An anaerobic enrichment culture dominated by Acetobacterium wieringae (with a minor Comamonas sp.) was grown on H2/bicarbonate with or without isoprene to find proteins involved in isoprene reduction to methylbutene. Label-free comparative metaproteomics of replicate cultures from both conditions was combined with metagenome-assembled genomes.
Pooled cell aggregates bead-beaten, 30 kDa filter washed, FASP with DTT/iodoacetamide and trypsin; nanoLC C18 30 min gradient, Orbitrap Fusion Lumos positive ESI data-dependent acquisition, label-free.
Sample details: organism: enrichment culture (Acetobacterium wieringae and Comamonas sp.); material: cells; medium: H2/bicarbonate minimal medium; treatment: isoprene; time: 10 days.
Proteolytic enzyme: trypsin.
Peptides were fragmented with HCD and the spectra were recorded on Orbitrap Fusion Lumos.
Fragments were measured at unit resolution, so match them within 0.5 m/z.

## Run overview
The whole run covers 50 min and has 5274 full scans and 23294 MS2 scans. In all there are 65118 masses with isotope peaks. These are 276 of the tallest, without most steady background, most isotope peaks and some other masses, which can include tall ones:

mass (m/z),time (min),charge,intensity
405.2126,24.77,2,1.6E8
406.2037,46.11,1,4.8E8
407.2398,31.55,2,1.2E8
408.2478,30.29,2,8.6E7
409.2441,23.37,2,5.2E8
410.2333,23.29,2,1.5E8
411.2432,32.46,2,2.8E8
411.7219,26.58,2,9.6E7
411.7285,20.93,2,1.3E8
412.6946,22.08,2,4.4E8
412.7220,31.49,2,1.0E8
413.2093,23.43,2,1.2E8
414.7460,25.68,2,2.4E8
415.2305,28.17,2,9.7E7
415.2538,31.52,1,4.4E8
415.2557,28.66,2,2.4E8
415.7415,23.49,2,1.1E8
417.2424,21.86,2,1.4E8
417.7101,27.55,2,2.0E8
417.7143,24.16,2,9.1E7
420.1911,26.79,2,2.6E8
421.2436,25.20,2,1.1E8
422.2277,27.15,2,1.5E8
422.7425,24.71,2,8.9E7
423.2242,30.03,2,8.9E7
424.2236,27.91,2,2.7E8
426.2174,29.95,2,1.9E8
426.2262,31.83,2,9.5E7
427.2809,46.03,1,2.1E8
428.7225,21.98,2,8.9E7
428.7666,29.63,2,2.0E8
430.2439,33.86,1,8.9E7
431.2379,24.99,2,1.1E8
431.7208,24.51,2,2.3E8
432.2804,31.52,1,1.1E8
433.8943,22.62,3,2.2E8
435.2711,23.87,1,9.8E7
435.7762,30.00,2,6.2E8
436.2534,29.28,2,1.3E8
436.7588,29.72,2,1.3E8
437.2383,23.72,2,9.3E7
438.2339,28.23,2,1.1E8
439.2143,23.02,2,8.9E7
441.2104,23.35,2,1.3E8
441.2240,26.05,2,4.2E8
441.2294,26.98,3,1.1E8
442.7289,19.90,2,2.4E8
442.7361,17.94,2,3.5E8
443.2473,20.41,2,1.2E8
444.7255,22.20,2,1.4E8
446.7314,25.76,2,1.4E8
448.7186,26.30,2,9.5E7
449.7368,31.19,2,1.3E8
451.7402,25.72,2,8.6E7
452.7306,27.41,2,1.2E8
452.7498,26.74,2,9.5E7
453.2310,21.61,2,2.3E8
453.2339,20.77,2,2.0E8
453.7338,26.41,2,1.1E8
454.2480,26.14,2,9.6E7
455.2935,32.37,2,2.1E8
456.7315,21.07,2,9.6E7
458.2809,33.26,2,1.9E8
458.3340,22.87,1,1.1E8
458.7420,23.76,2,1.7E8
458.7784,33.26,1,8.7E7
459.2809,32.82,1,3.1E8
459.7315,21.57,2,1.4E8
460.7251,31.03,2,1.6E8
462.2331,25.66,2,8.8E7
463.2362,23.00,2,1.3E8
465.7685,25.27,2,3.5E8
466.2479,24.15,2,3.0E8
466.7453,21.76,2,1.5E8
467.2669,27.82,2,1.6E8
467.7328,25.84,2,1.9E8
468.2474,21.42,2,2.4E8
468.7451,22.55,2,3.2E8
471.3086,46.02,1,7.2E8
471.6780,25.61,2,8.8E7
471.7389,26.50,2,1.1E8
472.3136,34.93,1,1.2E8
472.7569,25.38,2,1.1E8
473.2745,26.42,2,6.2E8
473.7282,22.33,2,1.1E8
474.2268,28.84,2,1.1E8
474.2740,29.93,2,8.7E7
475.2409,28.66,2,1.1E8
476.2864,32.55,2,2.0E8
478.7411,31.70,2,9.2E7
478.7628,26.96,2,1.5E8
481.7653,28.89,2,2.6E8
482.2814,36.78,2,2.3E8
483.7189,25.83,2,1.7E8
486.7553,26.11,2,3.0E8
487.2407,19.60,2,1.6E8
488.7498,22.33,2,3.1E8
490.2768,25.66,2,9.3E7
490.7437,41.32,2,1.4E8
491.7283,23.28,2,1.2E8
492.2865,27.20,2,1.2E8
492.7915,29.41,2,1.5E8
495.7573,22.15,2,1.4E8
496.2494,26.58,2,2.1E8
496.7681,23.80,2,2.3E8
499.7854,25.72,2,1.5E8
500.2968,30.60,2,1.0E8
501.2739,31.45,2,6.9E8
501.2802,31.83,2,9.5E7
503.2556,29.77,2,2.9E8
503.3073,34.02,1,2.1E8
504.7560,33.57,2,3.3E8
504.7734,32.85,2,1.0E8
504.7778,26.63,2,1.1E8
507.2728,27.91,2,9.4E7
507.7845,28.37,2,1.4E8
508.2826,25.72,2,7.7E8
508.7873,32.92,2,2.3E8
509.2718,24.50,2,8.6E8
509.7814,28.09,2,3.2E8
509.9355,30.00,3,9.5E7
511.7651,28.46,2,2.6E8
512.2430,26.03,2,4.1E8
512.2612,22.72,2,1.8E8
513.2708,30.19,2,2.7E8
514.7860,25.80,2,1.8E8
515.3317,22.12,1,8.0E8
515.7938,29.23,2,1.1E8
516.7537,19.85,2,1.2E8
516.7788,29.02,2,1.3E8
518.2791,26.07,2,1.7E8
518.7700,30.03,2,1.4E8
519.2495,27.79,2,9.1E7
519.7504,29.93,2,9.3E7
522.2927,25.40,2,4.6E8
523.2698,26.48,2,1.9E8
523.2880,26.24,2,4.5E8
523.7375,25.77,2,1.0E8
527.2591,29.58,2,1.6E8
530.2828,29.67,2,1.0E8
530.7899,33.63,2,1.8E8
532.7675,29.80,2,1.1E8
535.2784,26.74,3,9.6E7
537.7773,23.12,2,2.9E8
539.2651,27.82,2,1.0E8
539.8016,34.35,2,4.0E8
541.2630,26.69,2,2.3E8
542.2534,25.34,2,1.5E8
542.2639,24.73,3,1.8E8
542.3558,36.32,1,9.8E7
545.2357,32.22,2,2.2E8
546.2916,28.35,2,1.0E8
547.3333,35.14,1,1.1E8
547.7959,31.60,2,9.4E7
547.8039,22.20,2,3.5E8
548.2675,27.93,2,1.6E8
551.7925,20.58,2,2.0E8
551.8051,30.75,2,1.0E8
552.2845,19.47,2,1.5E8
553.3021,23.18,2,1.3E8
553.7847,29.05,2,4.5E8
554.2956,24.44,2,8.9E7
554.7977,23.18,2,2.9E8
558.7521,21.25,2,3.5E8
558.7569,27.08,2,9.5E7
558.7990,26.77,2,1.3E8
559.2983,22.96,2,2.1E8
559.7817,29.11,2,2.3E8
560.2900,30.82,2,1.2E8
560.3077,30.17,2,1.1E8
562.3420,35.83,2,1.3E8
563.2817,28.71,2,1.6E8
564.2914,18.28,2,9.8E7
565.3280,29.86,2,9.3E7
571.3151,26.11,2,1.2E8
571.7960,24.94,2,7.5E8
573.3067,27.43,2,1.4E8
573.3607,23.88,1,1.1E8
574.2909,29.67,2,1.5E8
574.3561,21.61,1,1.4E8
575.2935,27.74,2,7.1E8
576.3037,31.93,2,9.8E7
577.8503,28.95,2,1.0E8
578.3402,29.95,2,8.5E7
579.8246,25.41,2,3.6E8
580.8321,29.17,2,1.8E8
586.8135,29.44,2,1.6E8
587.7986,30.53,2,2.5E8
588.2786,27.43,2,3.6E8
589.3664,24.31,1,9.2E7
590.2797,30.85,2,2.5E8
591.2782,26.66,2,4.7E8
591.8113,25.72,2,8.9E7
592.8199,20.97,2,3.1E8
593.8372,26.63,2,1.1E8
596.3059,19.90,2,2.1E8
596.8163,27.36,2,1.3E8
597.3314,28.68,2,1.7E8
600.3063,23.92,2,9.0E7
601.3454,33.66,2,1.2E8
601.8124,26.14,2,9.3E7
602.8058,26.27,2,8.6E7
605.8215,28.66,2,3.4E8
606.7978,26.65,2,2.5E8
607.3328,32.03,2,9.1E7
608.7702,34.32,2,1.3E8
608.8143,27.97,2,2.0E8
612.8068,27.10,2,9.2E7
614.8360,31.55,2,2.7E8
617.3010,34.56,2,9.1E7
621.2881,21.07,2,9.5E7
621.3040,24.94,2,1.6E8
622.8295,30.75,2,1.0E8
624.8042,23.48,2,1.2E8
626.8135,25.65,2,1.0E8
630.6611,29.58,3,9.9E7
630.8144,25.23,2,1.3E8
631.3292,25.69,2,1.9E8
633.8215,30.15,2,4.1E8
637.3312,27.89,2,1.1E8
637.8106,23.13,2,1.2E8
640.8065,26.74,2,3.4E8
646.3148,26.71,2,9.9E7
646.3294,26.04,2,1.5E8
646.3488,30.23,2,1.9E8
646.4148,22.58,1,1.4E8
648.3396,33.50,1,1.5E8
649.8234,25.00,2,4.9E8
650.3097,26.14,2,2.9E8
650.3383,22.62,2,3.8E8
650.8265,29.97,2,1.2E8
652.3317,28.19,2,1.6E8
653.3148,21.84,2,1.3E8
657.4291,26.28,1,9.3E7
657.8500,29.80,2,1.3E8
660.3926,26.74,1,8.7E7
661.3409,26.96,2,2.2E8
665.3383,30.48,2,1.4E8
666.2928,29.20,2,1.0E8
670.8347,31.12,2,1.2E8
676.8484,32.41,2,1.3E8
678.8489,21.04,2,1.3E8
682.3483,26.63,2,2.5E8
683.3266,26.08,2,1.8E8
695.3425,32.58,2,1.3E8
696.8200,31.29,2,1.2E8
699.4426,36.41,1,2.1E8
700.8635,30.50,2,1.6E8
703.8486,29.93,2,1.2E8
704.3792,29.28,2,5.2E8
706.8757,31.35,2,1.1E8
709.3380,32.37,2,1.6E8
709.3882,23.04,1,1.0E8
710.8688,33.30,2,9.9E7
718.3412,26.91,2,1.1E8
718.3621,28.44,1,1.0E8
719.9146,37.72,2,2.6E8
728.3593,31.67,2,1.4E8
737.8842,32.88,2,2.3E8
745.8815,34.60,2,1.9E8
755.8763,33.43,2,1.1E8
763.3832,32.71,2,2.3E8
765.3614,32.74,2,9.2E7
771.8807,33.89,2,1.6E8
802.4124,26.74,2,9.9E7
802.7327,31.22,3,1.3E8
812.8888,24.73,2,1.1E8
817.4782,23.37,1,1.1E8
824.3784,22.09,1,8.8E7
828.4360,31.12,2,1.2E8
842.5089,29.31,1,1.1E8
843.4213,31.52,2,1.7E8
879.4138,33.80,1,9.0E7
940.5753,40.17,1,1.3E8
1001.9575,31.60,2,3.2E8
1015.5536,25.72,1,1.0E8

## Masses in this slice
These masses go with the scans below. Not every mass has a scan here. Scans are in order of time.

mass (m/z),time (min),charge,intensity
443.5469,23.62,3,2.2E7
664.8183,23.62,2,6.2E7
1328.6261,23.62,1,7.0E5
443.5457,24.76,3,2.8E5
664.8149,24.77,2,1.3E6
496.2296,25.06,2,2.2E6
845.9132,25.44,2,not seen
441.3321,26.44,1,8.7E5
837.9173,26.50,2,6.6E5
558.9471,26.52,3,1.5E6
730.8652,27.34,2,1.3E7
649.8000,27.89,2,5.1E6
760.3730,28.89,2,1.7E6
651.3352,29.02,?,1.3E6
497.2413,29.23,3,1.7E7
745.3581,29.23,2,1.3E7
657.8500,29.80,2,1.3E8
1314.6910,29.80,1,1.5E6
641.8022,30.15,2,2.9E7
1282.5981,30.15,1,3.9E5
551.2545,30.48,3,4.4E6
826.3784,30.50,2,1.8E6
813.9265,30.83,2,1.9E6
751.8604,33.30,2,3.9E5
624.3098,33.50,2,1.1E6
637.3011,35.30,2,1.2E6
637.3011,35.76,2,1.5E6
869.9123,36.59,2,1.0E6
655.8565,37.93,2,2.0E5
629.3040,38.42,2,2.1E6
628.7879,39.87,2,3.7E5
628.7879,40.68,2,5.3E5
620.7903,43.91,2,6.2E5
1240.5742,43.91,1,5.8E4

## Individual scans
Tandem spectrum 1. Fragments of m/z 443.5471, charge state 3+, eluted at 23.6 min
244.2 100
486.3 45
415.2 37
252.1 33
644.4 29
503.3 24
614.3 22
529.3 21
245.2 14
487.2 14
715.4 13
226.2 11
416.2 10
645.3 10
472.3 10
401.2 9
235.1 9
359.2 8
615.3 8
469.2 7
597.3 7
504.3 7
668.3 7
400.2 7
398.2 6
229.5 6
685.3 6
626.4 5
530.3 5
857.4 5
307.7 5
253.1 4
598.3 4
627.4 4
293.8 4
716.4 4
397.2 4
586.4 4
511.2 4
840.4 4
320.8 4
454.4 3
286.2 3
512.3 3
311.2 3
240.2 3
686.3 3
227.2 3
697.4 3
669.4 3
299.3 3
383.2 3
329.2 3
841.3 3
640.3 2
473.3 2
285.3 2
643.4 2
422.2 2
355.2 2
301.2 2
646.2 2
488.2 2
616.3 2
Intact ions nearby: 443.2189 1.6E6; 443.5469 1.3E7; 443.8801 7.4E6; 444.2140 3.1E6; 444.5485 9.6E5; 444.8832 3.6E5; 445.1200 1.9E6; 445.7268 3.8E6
Best hit: NHYAQAN(+0.98)GIDPK
How sure: high
Competing matches: none
Peak assignments:
y2+ 244.2
y3+ 359.2
y4+ 472.3
y5+ 529.3
y6+ 644.4
y7+ 715.4
y8++ 422.2
b2+ 252.1
b3+ 415.2
b4+ 486.3
b5+ 614.3
b6+ 685.3
b8+ 857.4
y2-H2O+ 226.2
b2-NH3+ 235.1
b3-H2O+ 397.2
b4-NH3+ 469.2
b5-NH3+ 597.3
b3+ isotope 416.2
y4+ isotope 473.3
b4+ isotope 487.2
b5+ isotope 615.3
y6+ isotope 645.3
b6+ isotope 686.3
y7+ isotope 716.4

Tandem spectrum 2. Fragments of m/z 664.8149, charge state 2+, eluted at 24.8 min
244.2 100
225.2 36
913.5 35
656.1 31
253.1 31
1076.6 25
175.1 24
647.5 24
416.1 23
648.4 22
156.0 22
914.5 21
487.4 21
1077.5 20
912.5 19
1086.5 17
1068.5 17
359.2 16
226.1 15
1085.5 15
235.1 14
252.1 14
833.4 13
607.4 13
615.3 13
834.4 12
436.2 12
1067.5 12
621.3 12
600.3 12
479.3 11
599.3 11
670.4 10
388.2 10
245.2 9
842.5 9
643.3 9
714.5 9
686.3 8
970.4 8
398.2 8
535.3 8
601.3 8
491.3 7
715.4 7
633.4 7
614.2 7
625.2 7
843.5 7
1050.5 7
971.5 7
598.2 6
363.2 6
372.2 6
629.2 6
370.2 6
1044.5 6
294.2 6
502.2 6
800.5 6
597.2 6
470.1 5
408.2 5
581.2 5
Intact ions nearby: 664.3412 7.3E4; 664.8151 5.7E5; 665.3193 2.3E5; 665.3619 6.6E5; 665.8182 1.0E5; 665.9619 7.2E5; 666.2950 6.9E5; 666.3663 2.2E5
Best hit: N(+0.98)HYAQANGIDPK
How sure: fairly high
Competing matches: none
Peak assignments:
y2+ 244.2
y3+ 359.2
y6+ 643.3
y7+ 714.5
y8+ 842.5
y9+ 913.5
y10+ 1076.6
y11++ 607.4
b2+ 253.1
b3+ 416.1
b5+ 615.3
b6+ 686.3
b7+ 800.5
b9+ 970.4
b10+ 1085.5
b2-H2O+ 235.1
b3-H2O+ 398.2
b4-NH3+ 470.1
b5-H2O+ 597.2
b5-NH3+ 598.2
b10-H2O+ 1067.5
b10-NH3+ 1068.5
a2+ 225.2
a3+ 388.2
p-H2O++ 656.1
y9+ isotope 914.5
y10+ isotope 1077.5

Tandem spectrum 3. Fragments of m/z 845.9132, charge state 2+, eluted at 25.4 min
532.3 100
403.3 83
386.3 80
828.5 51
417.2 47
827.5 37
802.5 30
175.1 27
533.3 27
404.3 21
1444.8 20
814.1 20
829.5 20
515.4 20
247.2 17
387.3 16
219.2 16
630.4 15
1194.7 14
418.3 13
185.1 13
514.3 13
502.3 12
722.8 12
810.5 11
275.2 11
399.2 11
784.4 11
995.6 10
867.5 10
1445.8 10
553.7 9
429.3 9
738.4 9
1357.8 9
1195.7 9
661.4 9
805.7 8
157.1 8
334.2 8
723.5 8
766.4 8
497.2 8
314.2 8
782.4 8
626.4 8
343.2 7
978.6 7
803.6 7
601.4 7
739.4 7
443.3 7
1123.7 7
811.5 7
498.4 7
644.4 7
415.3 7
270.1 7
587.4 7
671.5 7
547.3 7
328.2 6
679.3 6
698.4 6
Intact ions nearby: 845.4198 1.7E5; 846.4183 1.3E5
Best hit: M(+15.99)VSYAQQEHVGAVGAK
How sure: fairly high
Competing matches: none
Peak assignments:
y3+ 275.2
y6+ 502.3
y7+ 601.4
y8+ 738.4
y9+ 867.5
y10+ 995.6
y11+ 1123.7
y12+ 1194.7
y13+ 1357.8
y14+ 1444.8
y14++ 722.8
b2+ 247.2
b3+ 334.2
b4+ 497.2
y10-NH3+ 978.6
a2+ 219.2
y12+ isotope 1195.7
y14+ isotope 1445.8

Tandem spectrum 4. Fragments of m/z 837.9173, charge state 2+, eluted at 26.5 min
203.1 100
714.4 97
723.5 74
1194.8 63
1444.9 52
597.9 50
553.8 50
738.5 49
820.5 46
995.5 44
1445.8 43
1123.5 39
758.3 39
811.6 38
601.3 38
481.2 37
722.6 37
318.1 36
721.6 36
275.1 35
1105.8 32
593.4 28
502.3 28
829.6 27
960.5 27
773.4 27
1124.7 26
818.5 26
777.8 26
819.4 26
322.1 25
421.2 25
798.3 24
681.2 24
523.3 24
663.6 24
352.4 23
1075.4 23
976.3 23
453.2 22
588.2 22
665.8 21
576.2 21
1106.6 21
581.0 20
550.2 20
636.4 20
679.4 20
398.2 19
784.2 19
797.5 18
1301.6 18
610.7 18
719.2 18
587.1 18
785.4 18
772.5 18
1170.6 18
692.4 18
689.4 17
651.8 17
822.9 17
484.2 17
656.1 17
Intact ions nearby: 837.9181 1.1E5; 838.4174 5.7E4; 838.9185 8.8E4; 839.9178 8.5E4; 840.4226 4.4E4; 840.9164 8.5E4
Against scan 3, the neutral mass is about 15.99 Da lighter. The peaks in common include that scan's y3+, y6+, y7+, y8+, y10+, y11+ and y14+. Shifted by that mass: scan 3's b3+ to 318.1, b4+ to 481.2.
Best hit: MVSYAQQEHVGAVGAK
How sure: high
Competing matches: none
Peak assignments:
y3+ 275.1
y6+ 502.3
y7+ 601.3
y8+ 738.5
y10+ 995.5
y11+ 1123.5
y12++ 597.9
y13++ 679.4
y14+ 1444.9
y15++ 772.5
b3+ 318.1
b4+ 481.2
b12+ 1301.6
y6-H2O+ 484.2
a2+ 203.1
a4+ 453.2
y11+ isotope 1124.7
y14+ isotope 1445.8

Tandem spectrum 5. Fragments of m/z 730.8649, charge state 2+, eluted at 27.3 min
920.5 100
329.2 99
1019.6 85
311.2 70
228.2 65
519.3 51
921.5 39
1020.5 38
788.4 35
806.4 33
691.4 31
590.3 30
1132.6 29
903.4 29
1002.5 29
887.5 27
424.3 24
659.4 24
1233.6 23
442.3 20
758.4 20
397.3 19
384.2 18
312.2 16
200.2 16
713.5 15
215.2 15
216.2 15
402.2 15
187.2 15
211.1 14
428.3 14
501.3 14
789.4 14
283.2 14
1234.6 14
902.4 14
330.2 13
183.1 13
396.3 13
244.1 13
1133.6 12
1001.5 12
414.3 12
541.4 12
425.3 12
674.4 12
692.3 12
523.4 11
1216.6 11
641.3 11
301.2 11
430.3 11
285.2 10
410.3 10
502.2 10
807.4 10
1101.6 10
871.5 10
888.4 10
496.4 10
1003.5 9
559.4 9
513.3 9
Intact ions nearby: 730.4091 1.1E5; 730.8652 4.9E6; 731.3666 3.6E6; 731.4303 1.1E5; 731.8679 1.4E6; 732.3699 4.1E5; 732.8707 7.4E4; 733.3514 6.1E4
Best hit: LNTLVNDTAKEEN
How sure: high
Competing matches: none
Peak assignments:
y4+ 519.3
y5+ 590.3
y6+ 691.4
y7+ 806.4
y8+ 920.5
y9+ 1019.6
y10+ 1132.6
y11+ 1233.6
b2+ 228.2
b3+ 329.2
b4+ 442.3
b5+ 541.4
b8+ 871.5
y8-H2O+ 902.4
y8-NH3+ 903.4
y9-H2O+ 1001.5
y9-NH3+ 1002.5
b2-NH3+ 211.1
b3-H2O+ 311.2
b4-H2O+ 424.3
b5-H2O+ 523.4
a2+ 200.2
a3+ 301.2
a4+ 414.3
a5+ 513.3
y4-H2O+ or y9-H2O++ 501.3
y12++ or y6-NH3+ 674.4
y6+ isotope 692.3
y7+ isotope 807.4
y8+ isotope 921.5
y9-NH3+ isotope 1003.5
y9+ isotope 1020.5
y10+ isotope 1133.6
y11+ isotope 1234.6

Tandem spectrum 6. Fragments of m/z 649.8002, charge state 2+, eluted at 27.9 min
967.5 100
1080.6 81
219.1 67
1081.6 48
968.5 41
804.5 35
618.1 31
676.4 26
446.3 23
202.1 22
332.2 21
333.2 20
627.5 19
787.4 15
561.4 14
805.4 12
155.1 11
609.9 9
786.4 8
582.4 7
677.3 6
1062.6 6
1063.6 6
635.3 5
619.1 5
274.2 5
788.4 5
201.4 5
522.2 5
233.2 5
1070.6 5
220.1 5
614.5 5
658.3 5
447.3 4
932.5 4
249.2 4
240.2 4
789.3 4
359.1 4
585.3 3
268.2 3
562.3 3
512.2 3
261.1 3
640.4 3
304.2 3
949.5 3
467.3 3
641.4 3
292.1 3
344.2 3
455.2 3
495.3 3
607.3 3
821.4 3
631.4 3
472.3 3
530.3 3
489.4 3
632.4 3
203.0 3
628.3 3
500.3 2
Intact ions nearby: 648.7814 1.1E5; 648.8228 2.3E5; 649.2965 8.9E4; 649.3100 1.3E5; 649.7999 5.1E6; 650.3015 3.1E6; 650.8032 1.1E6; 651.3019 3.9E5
Best hit: AM(+15.99)IYQDDLGEK
How sure: high
Competing matches: none
Peak assignments:
y3+ 333.2
y4+ 446.3
y5+ 561.4
y6+ 676.4
y7+ 804.5
y8+ 967.5
y9+ 1080.6
y10++ 614.5
b2+ 219.1
b3+ 332.2
b4+ 495.3
y6-H2O+ 658.3
y7-H2O+ 786.4
y7-NH3+ 787.4
y9-H2O+ 1062.6
b2-NH3+ 202.1
a3+ 304.2
a4+ 467.3
y4+ isotope 447.3
y5+ isotope 562.3
y6+ isotope 677.3
y7-NH3+ isotope 788.4
y7+ isotope 805.4
y8+ isotope 968.5
y9+ isotope 1081.6

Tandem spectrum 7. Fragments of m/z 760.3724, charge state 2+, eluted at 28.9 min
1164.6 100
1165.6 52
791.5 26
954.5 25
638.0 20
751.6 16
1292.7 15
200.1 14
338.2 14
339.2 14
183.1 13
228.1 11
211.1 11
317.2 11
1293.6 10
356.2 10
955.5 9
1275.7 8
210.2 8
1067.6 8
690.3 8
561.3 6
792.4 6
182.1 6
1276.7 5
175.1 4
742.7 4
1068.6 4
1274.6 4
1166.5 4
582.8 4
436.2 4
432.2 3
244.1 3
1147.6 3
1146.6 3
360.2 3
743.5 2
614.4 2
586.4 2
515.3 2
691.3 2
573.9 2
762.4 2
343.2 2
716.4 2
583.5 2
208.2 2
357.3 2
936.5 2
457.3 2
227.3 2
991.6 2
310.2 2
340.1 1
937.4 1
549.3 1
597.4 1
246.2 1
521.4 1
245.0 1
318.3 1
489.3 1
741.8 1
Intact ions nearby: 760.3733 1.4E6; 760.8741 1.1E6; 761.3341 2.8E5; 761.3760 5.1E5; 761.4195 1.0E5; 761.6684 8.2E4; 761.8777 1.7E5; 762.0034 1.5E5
Best hit: QVQPLYTEEDAAR
How sure: high
Competing matches: none
Peak assignments:
y1+ 175.1
y2+ 246.2
y3+ 317.2
y4+ 432.2
y5+ 561.3
y6+ 690.3
y7+ 791.5
y8+ 954.5
y9+ 1067.6
y10+ 1164.6
y10++ 582.8
y11+ 1292.7
b2+ 228.1
b3+ 356.2
b11+ 1274.6
y8-H2O+ 936.5
y10-H2O+ 1146.6
y10-NH3+ 1147.6
y11-NH3+ 1275.7
y11-H2O++ 638.0
b2-H2O+ 210.2
b2-NH3+ 211.1
b3-H2O+ 338.2
b4-NH3+ 436.2
b5-NH3+ 549.3
a2+ 200.1
p-H2O++ 751.6
b3+ isotope 357.3
y6+ isotope 691.3
y7+ isotope 792.4
y8+ isotope 955.5
y9+ isotope 1068.6
y10+ isotope 1165.6
y11-NH3+ isotope 1276.7
y11+ isotope 1293.6

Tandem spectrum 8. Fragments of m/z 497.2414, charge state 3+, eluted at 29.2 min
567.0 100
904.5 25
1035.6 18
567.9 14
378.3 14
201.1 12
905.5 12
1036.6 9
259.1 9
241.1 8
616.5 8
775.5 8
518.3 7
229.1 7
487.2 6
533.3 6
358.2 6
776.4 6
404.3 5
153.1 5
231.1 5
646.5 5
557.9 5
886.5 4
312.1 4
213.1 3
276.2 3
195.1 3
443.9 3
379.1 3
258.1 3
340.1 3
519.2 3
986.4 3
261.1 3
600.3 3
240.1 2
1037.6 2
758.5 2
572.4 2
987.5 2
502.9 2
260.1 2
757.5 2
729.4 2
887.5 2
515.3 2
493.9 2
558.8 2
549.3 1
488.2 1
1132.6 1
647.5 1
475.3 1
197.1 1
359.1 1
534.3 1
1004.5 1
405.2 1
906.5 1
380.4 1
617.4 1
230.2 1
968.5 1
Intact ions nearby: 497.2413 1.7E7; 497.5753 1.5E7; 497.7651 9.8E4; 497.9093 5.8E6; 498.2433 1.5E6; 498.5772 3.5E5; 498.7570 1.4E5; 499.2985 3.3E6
Best hit: EEVPMEEIEKEK
How sure: high
Competing matches: none
Peak assignments:
y2+ 276.2
y3+ 404.3
y4+ 533.3
y5+ 646.5
y6+ 775.5
y7+ 904.5
y8+ 1035.6
y8++ 518.3
y9+ 1132.6
y9++ 567.0
y9+++ 378.3
y10++ 616.5
b2+ 259.1
y7-H2O+ 886.5
y7-H2O++ 443.9
y9-H2O++ 557.9
b2-H2O+ 241.1
a2+ 231.1
y3+ isotope 405.2
y4+ isotope 534.3
y5+ isotope 647.5
y7-H2O+ isotope 887.5
y7+ isotope 905.5
y8+ isotope 1036.6

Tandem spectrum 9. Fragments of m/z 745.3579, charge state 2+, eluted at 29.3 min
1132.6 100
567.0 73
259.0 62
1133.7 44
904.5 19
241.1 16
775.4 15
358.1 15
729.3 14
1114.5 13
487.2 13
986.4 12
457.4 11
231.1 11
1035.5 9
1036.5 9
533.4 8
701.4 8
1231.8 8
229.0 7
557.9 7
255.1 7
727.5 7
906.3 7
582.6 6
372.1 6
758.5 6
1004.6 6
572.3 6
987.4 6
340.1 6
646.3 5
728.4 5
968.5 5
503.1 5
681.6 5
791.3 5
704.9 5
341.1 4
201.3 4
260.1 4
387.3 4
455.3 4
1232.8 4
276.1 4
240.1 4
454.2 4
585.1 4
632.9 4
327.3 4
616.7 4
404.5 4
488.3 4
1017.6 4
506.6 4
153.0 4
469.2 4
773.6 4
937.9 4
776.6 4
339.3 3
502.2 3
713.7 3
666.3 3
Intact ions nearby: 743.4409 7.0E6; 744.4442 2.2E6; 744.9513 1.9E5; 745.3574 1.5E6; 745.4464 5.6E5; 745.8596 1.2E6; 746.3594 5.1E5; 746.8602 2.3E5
The same neutral mass as scan 8, at another charge and at about the same time. Recurring here: that scan's y2+, y4+, y5+, y6+, y7+, y8+, y9+ and y9++.
Best hit: EEVPMEEIEKEK
How sure: high
Competing matches: none
Peak assignments:
y2+ 276.1
y4+ 533.4
y5+ 646.3
y6+ 775.4
y7+ 904.5
y8+ 1035.5
y9+ 1132.6
y9++ 567.0
b2+ 259.0
b3+ 358.1
b4+ 455.3
y3-NH3+ 387.3
y6-NH3+ 758.5
y9-H2O+ 1114.5
b2-H2O+ 241.1
b3-H2O+ 340.1
a2+ 231.1
y6+ isotope 776.6
y9+ isotope 1133.7

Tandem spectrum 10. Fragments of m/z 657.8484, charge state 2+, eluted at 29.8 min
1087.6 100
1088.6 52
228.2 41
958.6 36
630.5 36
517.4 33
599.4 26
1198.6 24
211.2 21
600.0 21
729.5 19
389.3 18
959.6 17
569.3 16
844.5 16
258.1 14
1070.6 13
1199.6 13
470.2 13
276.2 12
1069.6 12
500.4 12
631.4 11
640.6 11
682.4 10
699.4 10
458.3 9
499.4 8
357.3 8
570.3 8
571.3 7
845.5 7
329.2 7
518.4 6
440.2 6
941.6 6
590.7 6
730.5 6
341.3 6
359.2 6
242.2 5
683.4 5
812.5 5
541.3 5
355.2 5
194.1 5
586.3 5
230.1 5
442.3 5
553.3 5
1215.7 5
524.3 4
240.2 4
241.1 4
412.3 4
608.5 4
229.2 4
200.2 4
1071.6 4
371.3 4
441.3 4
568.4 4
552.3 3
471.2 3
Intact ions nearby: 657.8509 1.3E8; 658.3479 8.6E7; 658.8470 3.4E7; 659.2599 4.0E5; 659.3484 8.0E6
Best hit: VQENDVIQIEK
How sure: high
Competing matches: none
Peak assignments:
y2+ 276.2
y3+ 389.3
y4+ 517.4
y5+ 630.5
y6+ 729.5
y7+ 844.5
y8+ 958.6
y9+ 1087.6
y10+ 1215.7
y10++ 608.5
b2+ 228.2
b3+ 357.3
b5+ 586.3
y2-H2O+ 258.1
y3-H2O+ 371.3
y4-H2O+ 499.4
y4-NH3+ 500.4
y8-NH3+ 941.6
y9-H2O+ 1069.6
y9-NH3+ 1070.6
y10-NH3+ 1198.6
y10-H2O++ 599.4
b2-NH3+ 211.2
b5-H2O+ 568.4
b5-NH3+ 569.3
a2+ 200.2
a3+ 329.2
y4+ isotope 518.4
b5-NH3+ isotope 570.3
y5+ isotope 631.4
y6+ isotope 730.5
y7+ isotope 845.5
y8+ isotope 959.6
y9-NH3+ isotope 1071.6
y9+ isotope 1088.6
y10-NH3+ isotope 1199.6

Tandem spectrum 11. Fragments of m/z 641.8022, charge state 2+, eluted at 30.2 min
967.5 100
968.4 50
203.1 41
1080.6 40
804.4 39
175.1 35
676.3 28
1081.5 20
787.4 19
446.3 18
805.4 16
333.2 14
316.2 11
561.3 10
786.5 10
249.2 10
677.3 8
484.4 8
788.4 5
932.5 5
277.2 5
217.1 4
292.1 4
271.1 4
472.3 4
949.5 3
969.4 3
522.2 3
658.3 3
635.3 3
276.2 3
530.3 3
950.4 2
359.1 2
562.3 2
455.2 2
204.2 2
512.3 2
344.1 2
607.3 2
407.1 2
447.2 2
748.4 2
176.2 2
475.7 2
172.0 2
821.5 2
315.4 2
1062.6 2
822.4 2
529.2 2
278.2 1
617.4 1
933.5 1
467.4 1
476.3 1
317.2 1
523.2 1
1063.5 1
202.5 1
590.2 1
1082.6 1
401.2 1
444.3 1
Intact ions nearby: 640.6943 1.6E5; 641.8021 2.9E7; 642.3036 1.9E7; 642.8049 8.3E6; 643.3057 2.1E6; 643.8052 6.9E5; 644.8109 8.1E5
Compared with scan 6, this peptide measures about 16.00 Da lighter. Shared peaks include scan 6's y3+, y4+, y5+, y6+, y7+, y8+ and y9+. Moved by the same mass: scan 6's b2+ to 203.1, b3+ to 316.2.
Best hit: AMIYQDDLGEK
How sure: high
Competing matches: none
Peak assignments:
y2+ 276.2
y3+ 333.2
y4+ 446.3
y5+ 561.3
y6+ 676.3
y7+ 804.4
y8+ 967.5
y8++ 484.4
y9+ 1080.6
b2+ 203.1
b3+ 316.2
y6-H2O+ 658.3
y7-H2O+ 786.5
y7-NH3+ 787.4
y8-H2O+ 949.5
b8-H2O+ 932.5
a2+ 175.1
y4+ isotope 447.2
y5+ isotope 562.3
y6+ isotope 677.3
y7-NH3+ isotope 788.4
y7+ isotope 805.4
y8+ isotope 968.4
y9+ isotope 1081.5

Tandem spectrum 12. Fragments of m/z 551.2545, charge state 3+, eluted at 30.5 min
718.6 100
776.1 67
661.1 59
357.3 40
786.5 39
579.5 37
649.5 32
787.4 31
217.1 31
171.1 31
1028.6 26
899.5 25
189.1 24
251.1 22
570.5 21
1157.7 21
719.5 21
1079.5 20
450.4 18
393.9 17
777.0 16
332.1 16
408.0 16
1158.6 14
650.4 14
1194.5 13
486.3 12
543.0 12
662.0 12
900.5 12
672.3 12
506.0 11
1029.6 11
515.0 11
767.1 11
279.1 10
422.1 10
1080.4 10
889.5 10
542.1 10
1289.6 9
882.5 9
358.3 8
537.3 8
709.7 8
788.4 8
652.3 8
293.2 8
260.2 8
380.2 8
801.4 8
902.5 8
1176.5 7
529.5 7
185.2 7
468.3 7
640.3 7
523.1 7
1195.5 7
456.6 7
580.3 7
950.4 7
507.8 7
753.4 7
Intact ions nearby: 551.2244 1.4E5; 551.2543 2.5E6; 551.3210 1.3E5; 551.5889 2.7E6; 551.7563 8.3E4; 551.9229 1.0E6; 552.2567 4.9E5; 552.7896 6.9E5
Best hit: TDDYEELHYEPIK
How sure: high
Competing matches: none
Peak assignments:
y2+ 260.2
y3+ 357.3
y4+ 486.3
y5+ 649.5
y6+ 786.5
y6++ 393.9
y7+ 899.5
y7++ 450.4
y8+ 1028.6
y8++ 515.0
y9+ 1157.7
y9++ 579.5
y10++ 661.1
y11++ 718.6
y12++ 776.1
b2+ 217.1
b3+ 332.1
y4-H2O+ 468.3
y7-NH3+ 882.5
y8-H2O++ 506.0
y9-H2O++ 570.5
y12-H2O++ 767.1
a2+ 189.1
y3+ isotope 358.3
y5+ isotope 650.4
y7+ isotope 900.5
y8+ isotope 1029.6
y9+ isotope 1158.6

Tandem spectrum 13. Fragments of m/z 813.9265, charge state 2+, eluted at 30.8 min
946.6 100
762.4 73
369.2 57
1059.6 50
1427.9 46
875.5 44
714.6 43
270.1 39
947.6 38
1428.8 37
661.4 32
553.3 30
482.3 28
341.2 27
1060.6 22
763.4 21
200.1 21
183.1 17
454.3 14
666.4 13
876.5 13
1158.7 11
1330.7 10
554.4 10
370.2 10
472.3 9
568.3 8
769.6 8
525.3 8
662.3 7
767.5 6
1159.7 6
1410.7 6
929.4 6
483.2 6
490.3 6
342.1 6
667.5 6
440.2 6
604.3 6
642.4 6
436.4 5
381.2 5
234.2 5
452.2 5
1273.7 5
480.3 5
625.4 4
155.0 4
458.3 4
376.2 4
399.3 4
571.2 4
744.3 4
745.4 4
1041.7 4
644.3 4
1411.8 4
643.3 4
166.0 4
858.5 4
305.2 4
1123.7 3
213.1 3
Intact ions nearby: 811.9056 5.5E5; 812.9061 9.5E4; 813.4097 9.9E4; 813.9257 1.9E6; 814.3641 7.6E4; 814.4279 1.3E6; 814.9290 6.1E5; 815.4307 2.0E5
Best hit: AQPGDVIAITGNNAASK
How sure: high
Competing matches: none
Peak assignments:
y2+ 234.2
y3+ 305.2
y4+ 376.2
y5+ 490.3
y6+ 604.3
y7+ 661.4
y8+ 762.4
y9+ 875.5
y10+ 946.6
y11+ 1059.6
y12+ 1158.7
y13+ 1273.7
y14+ 1330.7
y15+ 1427.9
y15++ 714.6
b2+ 200.1
b6+ 568.3
y5-H2O+ 472.3
y7-NH3+ 644.3
y8-H2O+ 744.3
y9-NH3+ 858.5
y10-NH3+ 929.4
y11-H2O+ 1041.7
y15-NH3+ 1410.7
b2-NH3+ 183.1
b5-NH3+ 452.2
y7+ isotope 662.3
y8+ isotope 763.4
y9+ isotope 876.5
y10+ isotope 947.6
y11+ isotope 1060.6
y12+ isotope 1159.7
y15-NH3+ isotope 1411.8
y15+ isotope 1428.8

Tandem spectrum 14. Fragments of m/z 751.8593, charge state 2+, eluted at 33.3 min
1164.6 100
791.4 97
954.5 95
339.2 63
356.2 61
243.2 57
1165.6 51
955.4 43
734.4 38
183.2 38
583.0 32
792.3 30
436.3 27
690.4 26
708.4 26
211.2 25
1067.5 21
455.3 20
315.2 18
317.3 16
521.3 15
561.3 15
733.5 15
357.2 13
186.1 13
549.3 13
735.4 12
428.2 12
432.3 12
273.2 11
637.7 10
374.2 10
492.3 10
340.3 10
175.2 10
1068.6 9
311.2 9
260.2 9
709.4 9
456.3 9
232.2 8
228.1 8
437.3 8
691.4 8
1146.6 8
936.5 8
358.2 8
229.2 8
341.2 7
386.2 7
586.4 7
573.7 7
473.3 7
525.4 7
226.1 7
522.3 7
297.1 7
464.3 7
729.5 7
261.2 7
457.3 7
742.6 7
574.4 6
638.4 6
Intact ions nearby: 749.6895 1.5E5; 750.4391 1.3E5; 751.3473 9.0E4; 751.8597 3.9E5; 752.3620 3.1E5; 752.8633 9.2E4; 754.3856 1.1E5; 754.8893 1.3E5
Compared with scan 7, the neutral mass is about 17.03 Da lighter. Shared peaks include scan 7's y4+, y5+, y6+, y7+, y8+, y9+, y10+ and y10++. Moved by the same mass: scan 7's b2+ to 211.2, b3+ to 339.2.
Best hit: (-17.03)-QVQPLYTEEDAAR
How sure: high
Competing matches: none
Peak assignments:
y1+ 175.2
y3+ 317.3
y4+ 432.3
y5+ 561.3
y6+ 690.4
y7+ 791.4
y8+ 954.5
y9+ 1067.5
y10+ 1164.6
y10++ 583.0
b2+ 211.2
b3+ 339.2
b4+ 436.3
b5+ 549.3
y2-H2O+ 228.1
y8-H2O+ 936.5
y9-H2O++ 525.4
y10-H2O+ 1146.6
a2+ 183.2
a3+ 311.2
a5+ 521.3
b4+ isotope 437.3
y6+ isotope 691.4
y7+ isotope 792.3
y8+ isotope 955.4
y9+ isotope 1068.6
y10+ isotope 1165.6

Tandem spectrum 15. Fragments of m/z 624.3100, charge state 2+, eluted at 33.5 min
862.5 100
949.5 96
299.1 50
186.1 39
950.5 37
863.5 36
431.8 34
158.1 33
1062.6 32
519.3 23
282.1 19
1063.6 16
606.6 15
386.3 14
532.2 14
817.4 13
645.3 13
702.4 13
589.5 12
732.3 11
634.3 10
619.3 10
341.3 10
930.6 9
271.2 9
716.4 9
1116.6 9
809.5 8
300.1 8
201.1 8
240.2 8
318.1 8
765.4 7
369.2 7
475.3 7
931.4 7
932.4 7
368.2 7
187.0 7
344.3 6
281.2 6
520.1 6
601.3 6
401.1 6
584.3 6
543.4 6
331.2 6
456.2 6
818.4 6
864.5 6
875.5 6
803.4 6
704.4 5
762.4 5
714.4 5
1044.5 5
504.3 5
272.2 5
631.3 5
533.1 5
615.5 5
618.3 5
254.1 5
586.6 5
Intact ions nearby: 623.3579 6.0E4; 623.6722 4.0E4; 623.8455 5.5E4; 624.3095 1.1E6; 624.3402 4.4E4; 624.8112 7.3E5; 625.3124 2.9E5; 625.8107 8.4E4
Best hit: NALSPMDGMIAK
How sure: high
Competing matches: none
Peak assignments:
y3+ 331.2
y5+ 519.3
y6+ 634.3
y7+ 765.4
y8+ 862.5
y8++ 431.8
y9+ 949.5
y9++ 475.3
y10+ 1062.6
b2+ 186.1
b3+ 299.1
b4+ 386.3
y2-NH3+ 201.1
y10-H2O+ 1044.5
y11-NH3+ 1116.6
b3-H2O+ 281.2
b3-NH3+ 282.1
b4-H2O+ 368.2
b4-NH3+ 369.2
a2+ 158.1
a3+ 271.2
y5+ isotope 520.1
y8+ isotope 863.5
y9+ isotope 950.5
y10+ isotope 1063.6

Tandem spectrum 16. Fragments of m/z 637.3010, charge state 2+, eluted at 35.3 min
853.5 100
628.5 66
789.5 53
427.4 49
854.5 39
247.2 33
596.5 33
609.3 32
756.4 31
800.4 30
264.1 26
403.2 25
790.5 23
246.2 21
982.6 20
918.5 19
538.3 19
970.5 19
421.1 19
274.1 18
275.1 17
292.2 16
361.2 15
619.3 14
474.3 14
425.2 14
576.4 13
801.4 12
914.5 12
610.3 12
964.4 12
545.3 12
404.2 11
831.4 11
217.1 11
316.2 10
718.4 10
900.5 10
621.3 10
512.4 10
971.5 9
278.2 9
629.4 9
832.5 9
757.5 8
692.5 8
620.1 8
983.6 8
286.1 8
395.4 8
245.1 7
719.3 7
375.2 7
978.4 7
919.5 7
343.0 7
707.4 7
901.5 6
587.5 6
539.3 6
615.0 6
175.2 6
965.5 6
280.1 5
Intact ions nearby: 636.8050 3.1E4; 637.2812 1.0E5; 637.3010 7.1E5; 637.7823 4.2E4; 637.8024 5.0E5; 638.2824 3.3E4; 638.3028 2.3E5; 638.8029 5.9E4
Best hit: QYEPFALM(+15.99)MK
How sure: fairly high
Competing matches: QYEPFALMM(+15.99)K (very low)
The site of the modification is ambiguous.
Peak assignments (top candidate):
y2+ 278.2
y3+ 425.2
y4+ 538.3
y5+ 609.3
y6+ 756.4
y7+ 853.5
y7++ 427.4
y8+ 982.6
b2+ 292.2
b3+ 421.1
y8-H2O+ 964.4
b2-H2O+ 274.1
b3-H2O+ 403.2
b6-H2O+ 718.4
b7-H2O+ 831.4
b8-H2O+ 978.4
a2+ 264.1
p-H2O++ 628.5
y4+ isotope 539.3
y5+ isotope 610.3
y6+ isotope 757.5
y7+ isotope 854.5
y8+ isotope 983.6

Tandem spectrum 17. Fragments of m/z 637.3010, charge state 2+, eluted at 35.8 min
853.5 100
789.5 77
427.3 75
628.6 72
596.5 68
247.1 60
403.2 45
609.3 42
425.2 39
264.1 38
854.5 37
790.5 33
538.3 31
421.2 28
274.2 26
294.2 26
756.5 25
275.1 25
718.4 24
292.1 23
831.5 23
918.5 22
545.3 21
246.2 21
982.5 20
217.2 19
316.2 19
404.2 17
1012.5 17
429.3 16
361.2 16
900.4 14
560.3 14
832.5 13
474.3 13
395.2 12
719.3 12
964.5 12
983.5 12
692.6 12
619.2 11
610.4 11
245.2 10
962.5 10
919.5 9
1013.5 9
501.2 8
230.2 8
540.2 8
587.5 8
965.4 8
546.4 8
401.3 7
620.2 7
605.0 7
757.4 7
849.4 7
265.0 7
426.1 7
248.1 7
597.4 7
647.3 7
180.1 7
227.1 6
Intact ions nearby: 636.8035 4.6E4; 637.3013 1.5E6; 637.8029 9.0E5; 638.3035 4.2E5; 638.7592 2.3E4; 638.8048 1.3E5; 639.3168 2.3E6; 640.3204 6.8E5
The same precursor as scan 16 and at about the same time. A modification may sit on another residue here, which would move the fragments between the two sites. Shared peaks include that scan's b3+, y3+, y4+, y5+, y6+, y7+, y7++ and y8+.
Best hit: QYEPFALMM(+15.99)K
How sure: fairly high
Competing matches: none
Peak assignments:
y2+ 294.2
y3+ 425.2
y4+ 538.3
y5+ 609.3
y6+ 756.5
y7+ 853.5
y7++ 427.3
y8+ 982.5
b2+ 292.1
b3+ 421.2
b7+ 849.4
y8-H2O+ 964.5
b2-H2O+ 274.2
b3-H2O+ 403.2
b4-NH3+ 501.2
b5-H2O+ 647.3
b6-H2O+ 718.4
b7-H2O+ 831.5
b8-H2O+ 962.5
a2+ 264.1
p-H2O++ 628.6
y3+ isotope 426.1
y5+ isotope 610.4
y6+ isotope 757.4
b7-H2O+ isotope 832.5
y7+ isotope 854.5
y8+ isotope 983.5

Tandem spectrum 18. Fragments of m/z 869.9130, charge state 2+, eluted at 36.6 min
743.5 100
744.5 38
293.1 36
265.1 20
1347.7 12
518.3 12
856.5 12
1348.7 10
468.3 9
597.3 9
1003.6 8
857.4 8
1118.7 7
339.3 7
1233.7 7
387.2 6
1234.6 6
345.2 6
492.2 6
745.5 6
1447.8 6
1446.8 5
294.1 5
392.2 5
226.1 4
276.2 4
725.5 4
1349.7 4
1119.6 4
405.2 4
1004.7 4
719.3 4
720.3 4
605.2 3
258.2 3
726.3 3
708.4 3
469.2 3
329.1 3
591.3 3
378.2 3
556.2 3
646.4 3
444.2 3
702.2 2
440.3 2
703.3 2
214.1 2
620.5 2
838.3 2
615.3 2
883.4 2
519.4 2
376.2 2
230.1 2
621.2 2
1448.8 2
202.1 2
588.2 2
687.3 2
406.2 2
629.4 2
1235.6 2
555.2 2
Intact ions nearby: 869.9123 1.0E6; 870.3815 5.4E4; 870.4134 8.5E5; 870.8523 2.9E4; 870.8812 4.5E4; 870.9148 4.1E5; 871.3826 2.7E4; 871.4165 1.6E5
Best hit: YEVNDDFIPQLEEK
How sure: high
Competing matches: none
Peak assignments:
y2+ 276.2
y3+ 405.2
y4+ 518.3
y5+ 646.4
y6+ 743.5
y7+ 856.5
y8+ 1003.6
y9+ 1118.7
y10+ 1233.7
y11+ 1347.7
b2+ 293.1
b3+ 392.2
b7+ 883.4
y2-H2O+ 258.2
y3-H2O+ 387.2
y5-NH3+ 629.4
y6-H2O+ 725.5
b6-NH3+ 719.3
a2+ 265.1
a6+ 708.4
y4+ isotope 519.4
y6+ isotope 744.5
y7+ isotope 857.4
y8+ isotope 1004.7
y9+ isotope 1119.6
y10+ isotope 1234.6
y11+ isotope 1348.7

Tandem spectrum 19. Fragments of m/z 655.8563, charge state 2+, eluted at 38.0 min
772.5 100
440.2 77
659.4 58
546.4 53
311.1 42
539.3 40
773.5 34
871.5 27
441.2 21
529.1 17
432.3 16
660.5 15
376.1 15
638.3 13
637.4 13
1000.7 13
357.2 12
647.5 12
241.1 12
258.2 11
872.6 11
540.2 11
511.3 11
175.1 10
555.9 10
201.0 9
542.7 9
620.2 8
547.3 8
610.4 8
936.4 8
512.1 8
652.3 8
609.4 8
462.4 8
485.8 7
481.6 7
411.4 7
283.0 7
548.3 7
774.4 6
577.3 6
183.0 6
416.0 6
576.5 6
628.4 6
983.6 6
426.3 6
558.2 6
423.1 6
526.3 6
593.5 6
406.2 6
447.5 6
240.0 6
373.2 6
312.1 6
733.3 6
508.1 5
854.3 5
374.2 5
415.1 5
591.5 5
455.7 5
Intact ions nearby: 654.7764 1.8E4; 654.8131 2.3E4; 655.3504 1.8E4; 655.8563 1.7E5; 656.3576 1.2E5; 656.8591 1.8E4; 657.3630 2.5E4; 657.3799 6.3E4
Best hit: (-17.03)-QAQEVLINGLSR
How sure: high
Competing matches: none
Peak assignments:
y1+ 175.1
y4+ 432.3
y5+ 546.4
y6+ 659.4
y7+ 772.5
y8+ 871.5
y9+ 1000.7
b2+ 183.0
b3+ 311.1
b4+ 440.2
b5+ 539.3
b6+ 652.3
b9+ 936.4
y3-H2O+ 357.2
y9-NH3+ 983.6
y10-H2O++ 555.9
b4-NH3+ 423.1
a5+ 511.3
b4+ isotope 441.2
b5+ isotope 540.2
y5+ isotope 547.3
y6+ isotope 660.5
y7+ isotope 773.5
y8+ isotope 872.6

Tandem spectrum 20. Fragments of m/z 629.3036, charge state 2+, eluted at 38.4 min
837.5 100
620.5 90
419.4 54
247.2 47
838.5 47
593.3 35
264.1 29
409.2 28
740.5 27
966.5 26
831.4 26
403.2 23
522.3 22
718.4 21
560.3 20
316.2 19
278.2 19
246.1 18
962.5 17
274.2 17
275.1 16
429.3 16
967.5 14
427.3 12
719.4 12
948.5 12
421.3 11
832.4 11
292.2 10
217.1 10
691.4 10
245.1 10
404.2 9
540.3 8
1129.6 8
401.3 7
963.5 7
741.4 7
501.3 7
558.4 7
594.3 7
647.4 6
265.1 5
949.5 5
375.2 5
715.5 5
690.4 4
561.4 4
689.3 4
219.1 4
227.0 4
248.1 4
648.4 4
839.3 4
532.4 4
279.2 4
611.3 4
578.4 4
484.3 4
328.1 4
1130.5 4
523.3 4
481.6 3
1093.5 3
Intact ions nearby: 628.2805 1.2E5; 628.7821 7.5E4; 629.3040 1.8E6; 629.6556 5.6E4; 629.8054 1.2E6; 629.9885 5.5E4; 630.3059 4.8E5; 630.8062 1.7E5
Against scan 16, this peptide measures about 15.99 Da lighter. The peaks in common include that scan's b2+, b3+ and y2+. Shifted by that mass: that scan's y3+ to 409.2, y4+ to 522.3, y5+ to 593.3, y6+ to 740.5, y7+ to 837.5.
Best hit: QYEPFALMMK
How sure: high
Competing matches: none
Peak assignments:
y2+ 278.2
y3+ 409.2
y4+ 522.3
y5+ 593.3
y6+ 740.5
y7+ 837.5
y7++ 419.4
y8+ 966.5
y9+ 1129.6
b2+ 292.2
b3+ 421.3
y8-H2O+ 948.5
b2-H2O+ 274.2
b3-H2O+ 403.2
b4-NH3+ 501.3
b5-H2O+ 647.4
b6-H2O+ 718.4
b7-H2O+ 831.4
b8-H2O+ 962.5
b9-H2O+ 1093.5
a2+ 264.1
p-H2O++ 620.5
y4+ isotope 523.3
y5+ isotope 594.3
y6+ isotope 741.4
y7+ isotope 838.5
y8+ isotope 967.5
y9+ isotope 1130.5

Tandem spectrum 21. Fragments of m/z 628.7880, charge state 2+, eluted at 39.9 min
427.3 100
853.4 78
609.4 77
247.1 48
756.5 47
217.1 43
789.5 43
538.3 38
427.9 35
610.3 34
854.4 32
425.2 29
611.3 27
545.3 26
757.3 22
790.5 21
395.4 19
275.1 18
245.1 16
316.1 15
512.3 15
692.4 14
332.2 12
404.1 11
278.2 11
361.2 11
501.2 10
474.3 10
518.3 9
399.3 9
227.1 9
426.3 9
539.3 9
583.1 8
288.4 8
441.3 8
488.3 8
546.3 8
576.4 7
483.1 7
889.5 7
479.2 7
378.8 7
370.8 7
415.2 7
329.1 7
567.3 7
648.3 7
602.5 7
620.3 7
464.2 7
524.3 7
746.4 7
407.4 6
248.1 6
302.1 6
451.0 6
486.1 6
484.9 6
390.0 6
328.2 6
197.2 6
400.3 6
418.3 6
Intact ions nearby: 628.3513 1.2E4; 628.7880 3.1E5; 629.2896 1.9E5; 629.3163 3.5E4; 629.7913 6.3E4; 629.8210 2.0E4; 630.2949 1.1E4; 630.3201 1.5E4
Compared with scan 16, this peptide measures about 17.03 Da lighter. The peaks in common include that scan's y2+, y3+, y4+, y5+, y6+, y7+ and y7++. Shifted by that mass: that scan's b2+ to 275.1, b3+ to 404.1.
Best hit: (-17.03)-QYEPFALM(+15.99)MK
How sure: medium
Competing matches: (-17.03)-QYEPFALMM(+15.99)K (very low)
The site of the modification is ambiguous.
Peak assignments (top candidate):
y2+ 278.2
y3+ 425.2
y4+ 538.3
y5+ 609.4
y6+ 756.5
y6++ 378.8
y7+ 853.4
y7++ 427.3
b2+ 275.1
b3+ 404.1
b4+ 501.2
b5+ 648.3
b4-H2O+ 483.1
a2+ 247.1
y3+ isotope 426.3
y4+ isotope 539.3
y5+ isotope 610.3
y6+ isotope 757.3
y7+ isotope 854.4

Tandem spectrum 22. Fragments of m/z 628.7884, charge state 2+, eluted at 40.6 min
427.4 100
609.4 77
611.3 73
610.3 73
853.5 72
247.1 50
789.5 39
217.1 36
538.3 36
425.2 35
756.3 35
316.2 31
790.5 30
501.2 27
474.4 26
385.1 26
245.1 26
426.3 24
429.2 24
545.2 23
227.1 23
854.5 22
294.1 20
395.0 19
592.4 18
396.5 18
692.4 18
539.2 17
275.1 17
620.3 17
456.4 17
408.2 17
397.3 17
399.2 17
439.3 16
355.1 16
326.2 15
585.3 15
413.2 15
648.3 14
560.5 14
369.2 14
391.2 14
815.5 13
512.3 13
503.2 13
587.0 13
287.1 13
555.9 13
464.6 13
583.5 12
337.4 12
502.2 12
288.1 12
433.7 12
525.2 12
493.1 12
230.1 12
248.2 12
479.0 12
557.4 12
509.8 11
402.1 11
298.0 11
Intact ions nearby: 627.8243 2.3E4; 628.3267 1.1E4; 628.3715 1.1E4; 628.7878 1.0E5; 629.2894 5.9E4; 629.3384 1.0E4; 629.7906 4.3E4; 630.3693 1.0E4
Compared with scan 16, the neutral mass is about 17.03 Da lighter. Recurring here: that scan's y3+, y4+, y5+, y6+, y7+ and y7++. Shifted by that mass: scan 16's b2+ to 275.1.
Best hit: (-17.03)-QYEPFALMM(+15.99)K
How sure: fairly high
Competing matches: (-17.03)-QYEPFALM(+15.99)MK (very low)
The site of the modification is ambiguous.
Peak assignments (top candidate):
y2+ 294.1
y3+ 425.2
y4+ 538.3
y5+ 609.4
y6+ 756.3
y7+ 853.5
y7++ 427.4
b2+ 275.1
b4+ 501.2
b5+ 648.3
y3-NH3+ 408.2
a2+ 247.1
b4+ isotope 502.2
y7+ isotope 854.5

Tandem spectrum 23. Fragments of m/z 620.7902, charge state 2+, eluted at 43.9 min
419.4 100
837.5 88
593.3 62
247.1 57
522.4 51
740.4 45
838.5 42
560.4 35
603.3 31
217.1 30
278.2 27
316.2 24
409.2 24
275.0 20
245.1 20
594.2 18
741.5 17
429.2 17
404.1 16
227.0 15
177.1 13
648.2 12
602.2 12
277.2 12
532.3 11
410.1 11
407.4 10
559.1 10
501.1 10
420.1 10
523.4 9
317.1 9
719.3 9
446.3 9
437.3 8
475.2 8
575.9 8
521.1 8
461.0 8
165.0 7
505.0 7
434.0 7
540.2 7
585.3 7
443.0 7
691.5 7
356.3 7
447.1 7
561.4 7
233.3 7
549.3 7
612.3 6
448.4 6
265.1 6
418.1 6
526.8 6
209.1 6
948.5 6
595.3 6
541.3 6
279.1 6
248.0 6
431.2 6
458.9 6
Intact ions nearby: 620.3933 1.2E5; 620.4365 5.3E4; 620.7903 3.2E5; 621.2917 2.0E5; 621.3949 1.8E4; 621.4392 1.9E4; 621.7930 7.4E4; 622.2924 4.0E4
Relative to scan 22, the neutral mass is about 16.00 Da lighter. Shared peaks include scan 22's b2+, b4+ and b5+. Moved by the same mass: scan 22's y2+ to 278.2, y3+ to 409.2, y4+ to 522.4, y5+ to 593.3, y6+ to 740.4.
Best hit: (-17.03)-QYEPFALMMK
How sure: high
Competing matches: none
Peak assignments:
y2+ 278.2
y3+ 409.2
y4+ 522.4
y5+ 593.3
y6+ 740.4
y7+ 837.5
y7++ 419.4
b2+ 275.0
b3+ 404.1
b4+ 501.1
b5+ 648.2
b6+ 719.3
y8-H2O+ 948.5
a2+ 247.1
y4+ isotope 523.4
y5+ isotope 594.2
y6+ isotope 741.5
y7+ isotope 838.5

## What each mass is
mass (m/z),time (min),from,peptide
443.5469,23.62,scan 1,NHYAQAN(+0.98)GIDPK
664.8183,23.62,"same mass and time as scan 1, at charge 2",NHYAQAN(+0.98)GIDPK
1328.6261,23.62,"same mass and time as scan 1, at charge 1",NHYAQAN(+0.98)GIDPK
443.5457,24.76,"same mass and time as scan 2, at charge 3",N(+0.98)HYAQANGIDPK
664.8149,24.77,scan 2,N(+0.98)HYAQANGIDPK
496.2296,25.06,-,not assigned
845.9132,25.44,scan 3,M(+15.99)VSYAQQEHVGAVGAK
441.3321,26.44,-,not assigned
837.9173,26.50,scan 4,MVSYAQQEHVGAVGAK
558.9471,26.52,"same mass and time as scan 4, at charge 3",MVSYAQQEHVGAVGAK
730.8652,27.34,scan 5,LNTLVNDTAKEEN
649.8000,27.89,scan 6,AM(+15.99)IYQDDLGEK
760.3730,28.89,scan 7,QVQPLYTEEDAAR
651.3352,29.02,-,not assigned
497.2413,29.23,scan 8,EEVPMEEIEKEK
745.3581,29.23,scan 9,EEVPMEEIEKEK
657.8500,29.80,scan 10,VQENDVIQIEK
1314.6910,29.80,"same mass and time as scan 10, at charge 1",VQENDVIQIEK
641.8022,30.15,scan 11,AMIYQDDLGEK
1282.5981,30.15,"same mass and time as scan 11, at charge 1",AMIYQDDLGEK
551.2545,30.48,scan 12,TDDYEELHYEPIK
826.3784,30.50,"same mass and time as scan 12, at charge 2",TDDYEELHYEPIK
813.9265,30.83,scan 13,AQPGDVIAITGNNAASK
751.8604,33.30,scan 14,(-17.03)-QVQPLYTEEDAAR
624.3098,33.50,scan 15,NALSPMDGMIAK
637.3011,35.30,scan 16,QYEPFALM(+15.99)MK (site uncertain)
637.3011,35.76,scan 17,QYEPFALMM(+15.99)K
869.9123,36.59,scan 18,YEVNDDFIPQLEEK
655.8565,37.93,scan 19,(-17.03)-QAQEVLINGLSR
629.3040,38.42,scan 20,QYEPFALMMK
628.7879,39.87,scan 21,(-17.03)-QYEPFALM(+15.99)MK (site uncertain)
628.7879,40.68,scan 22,(-17.03)-QYEPFALMM(+15.99)K (site uncertain)
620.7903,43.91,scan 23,(-17.03)-QYEPFALMMK
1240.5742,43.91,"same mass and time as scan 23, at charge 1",(-17.03)-QYEPFALMMK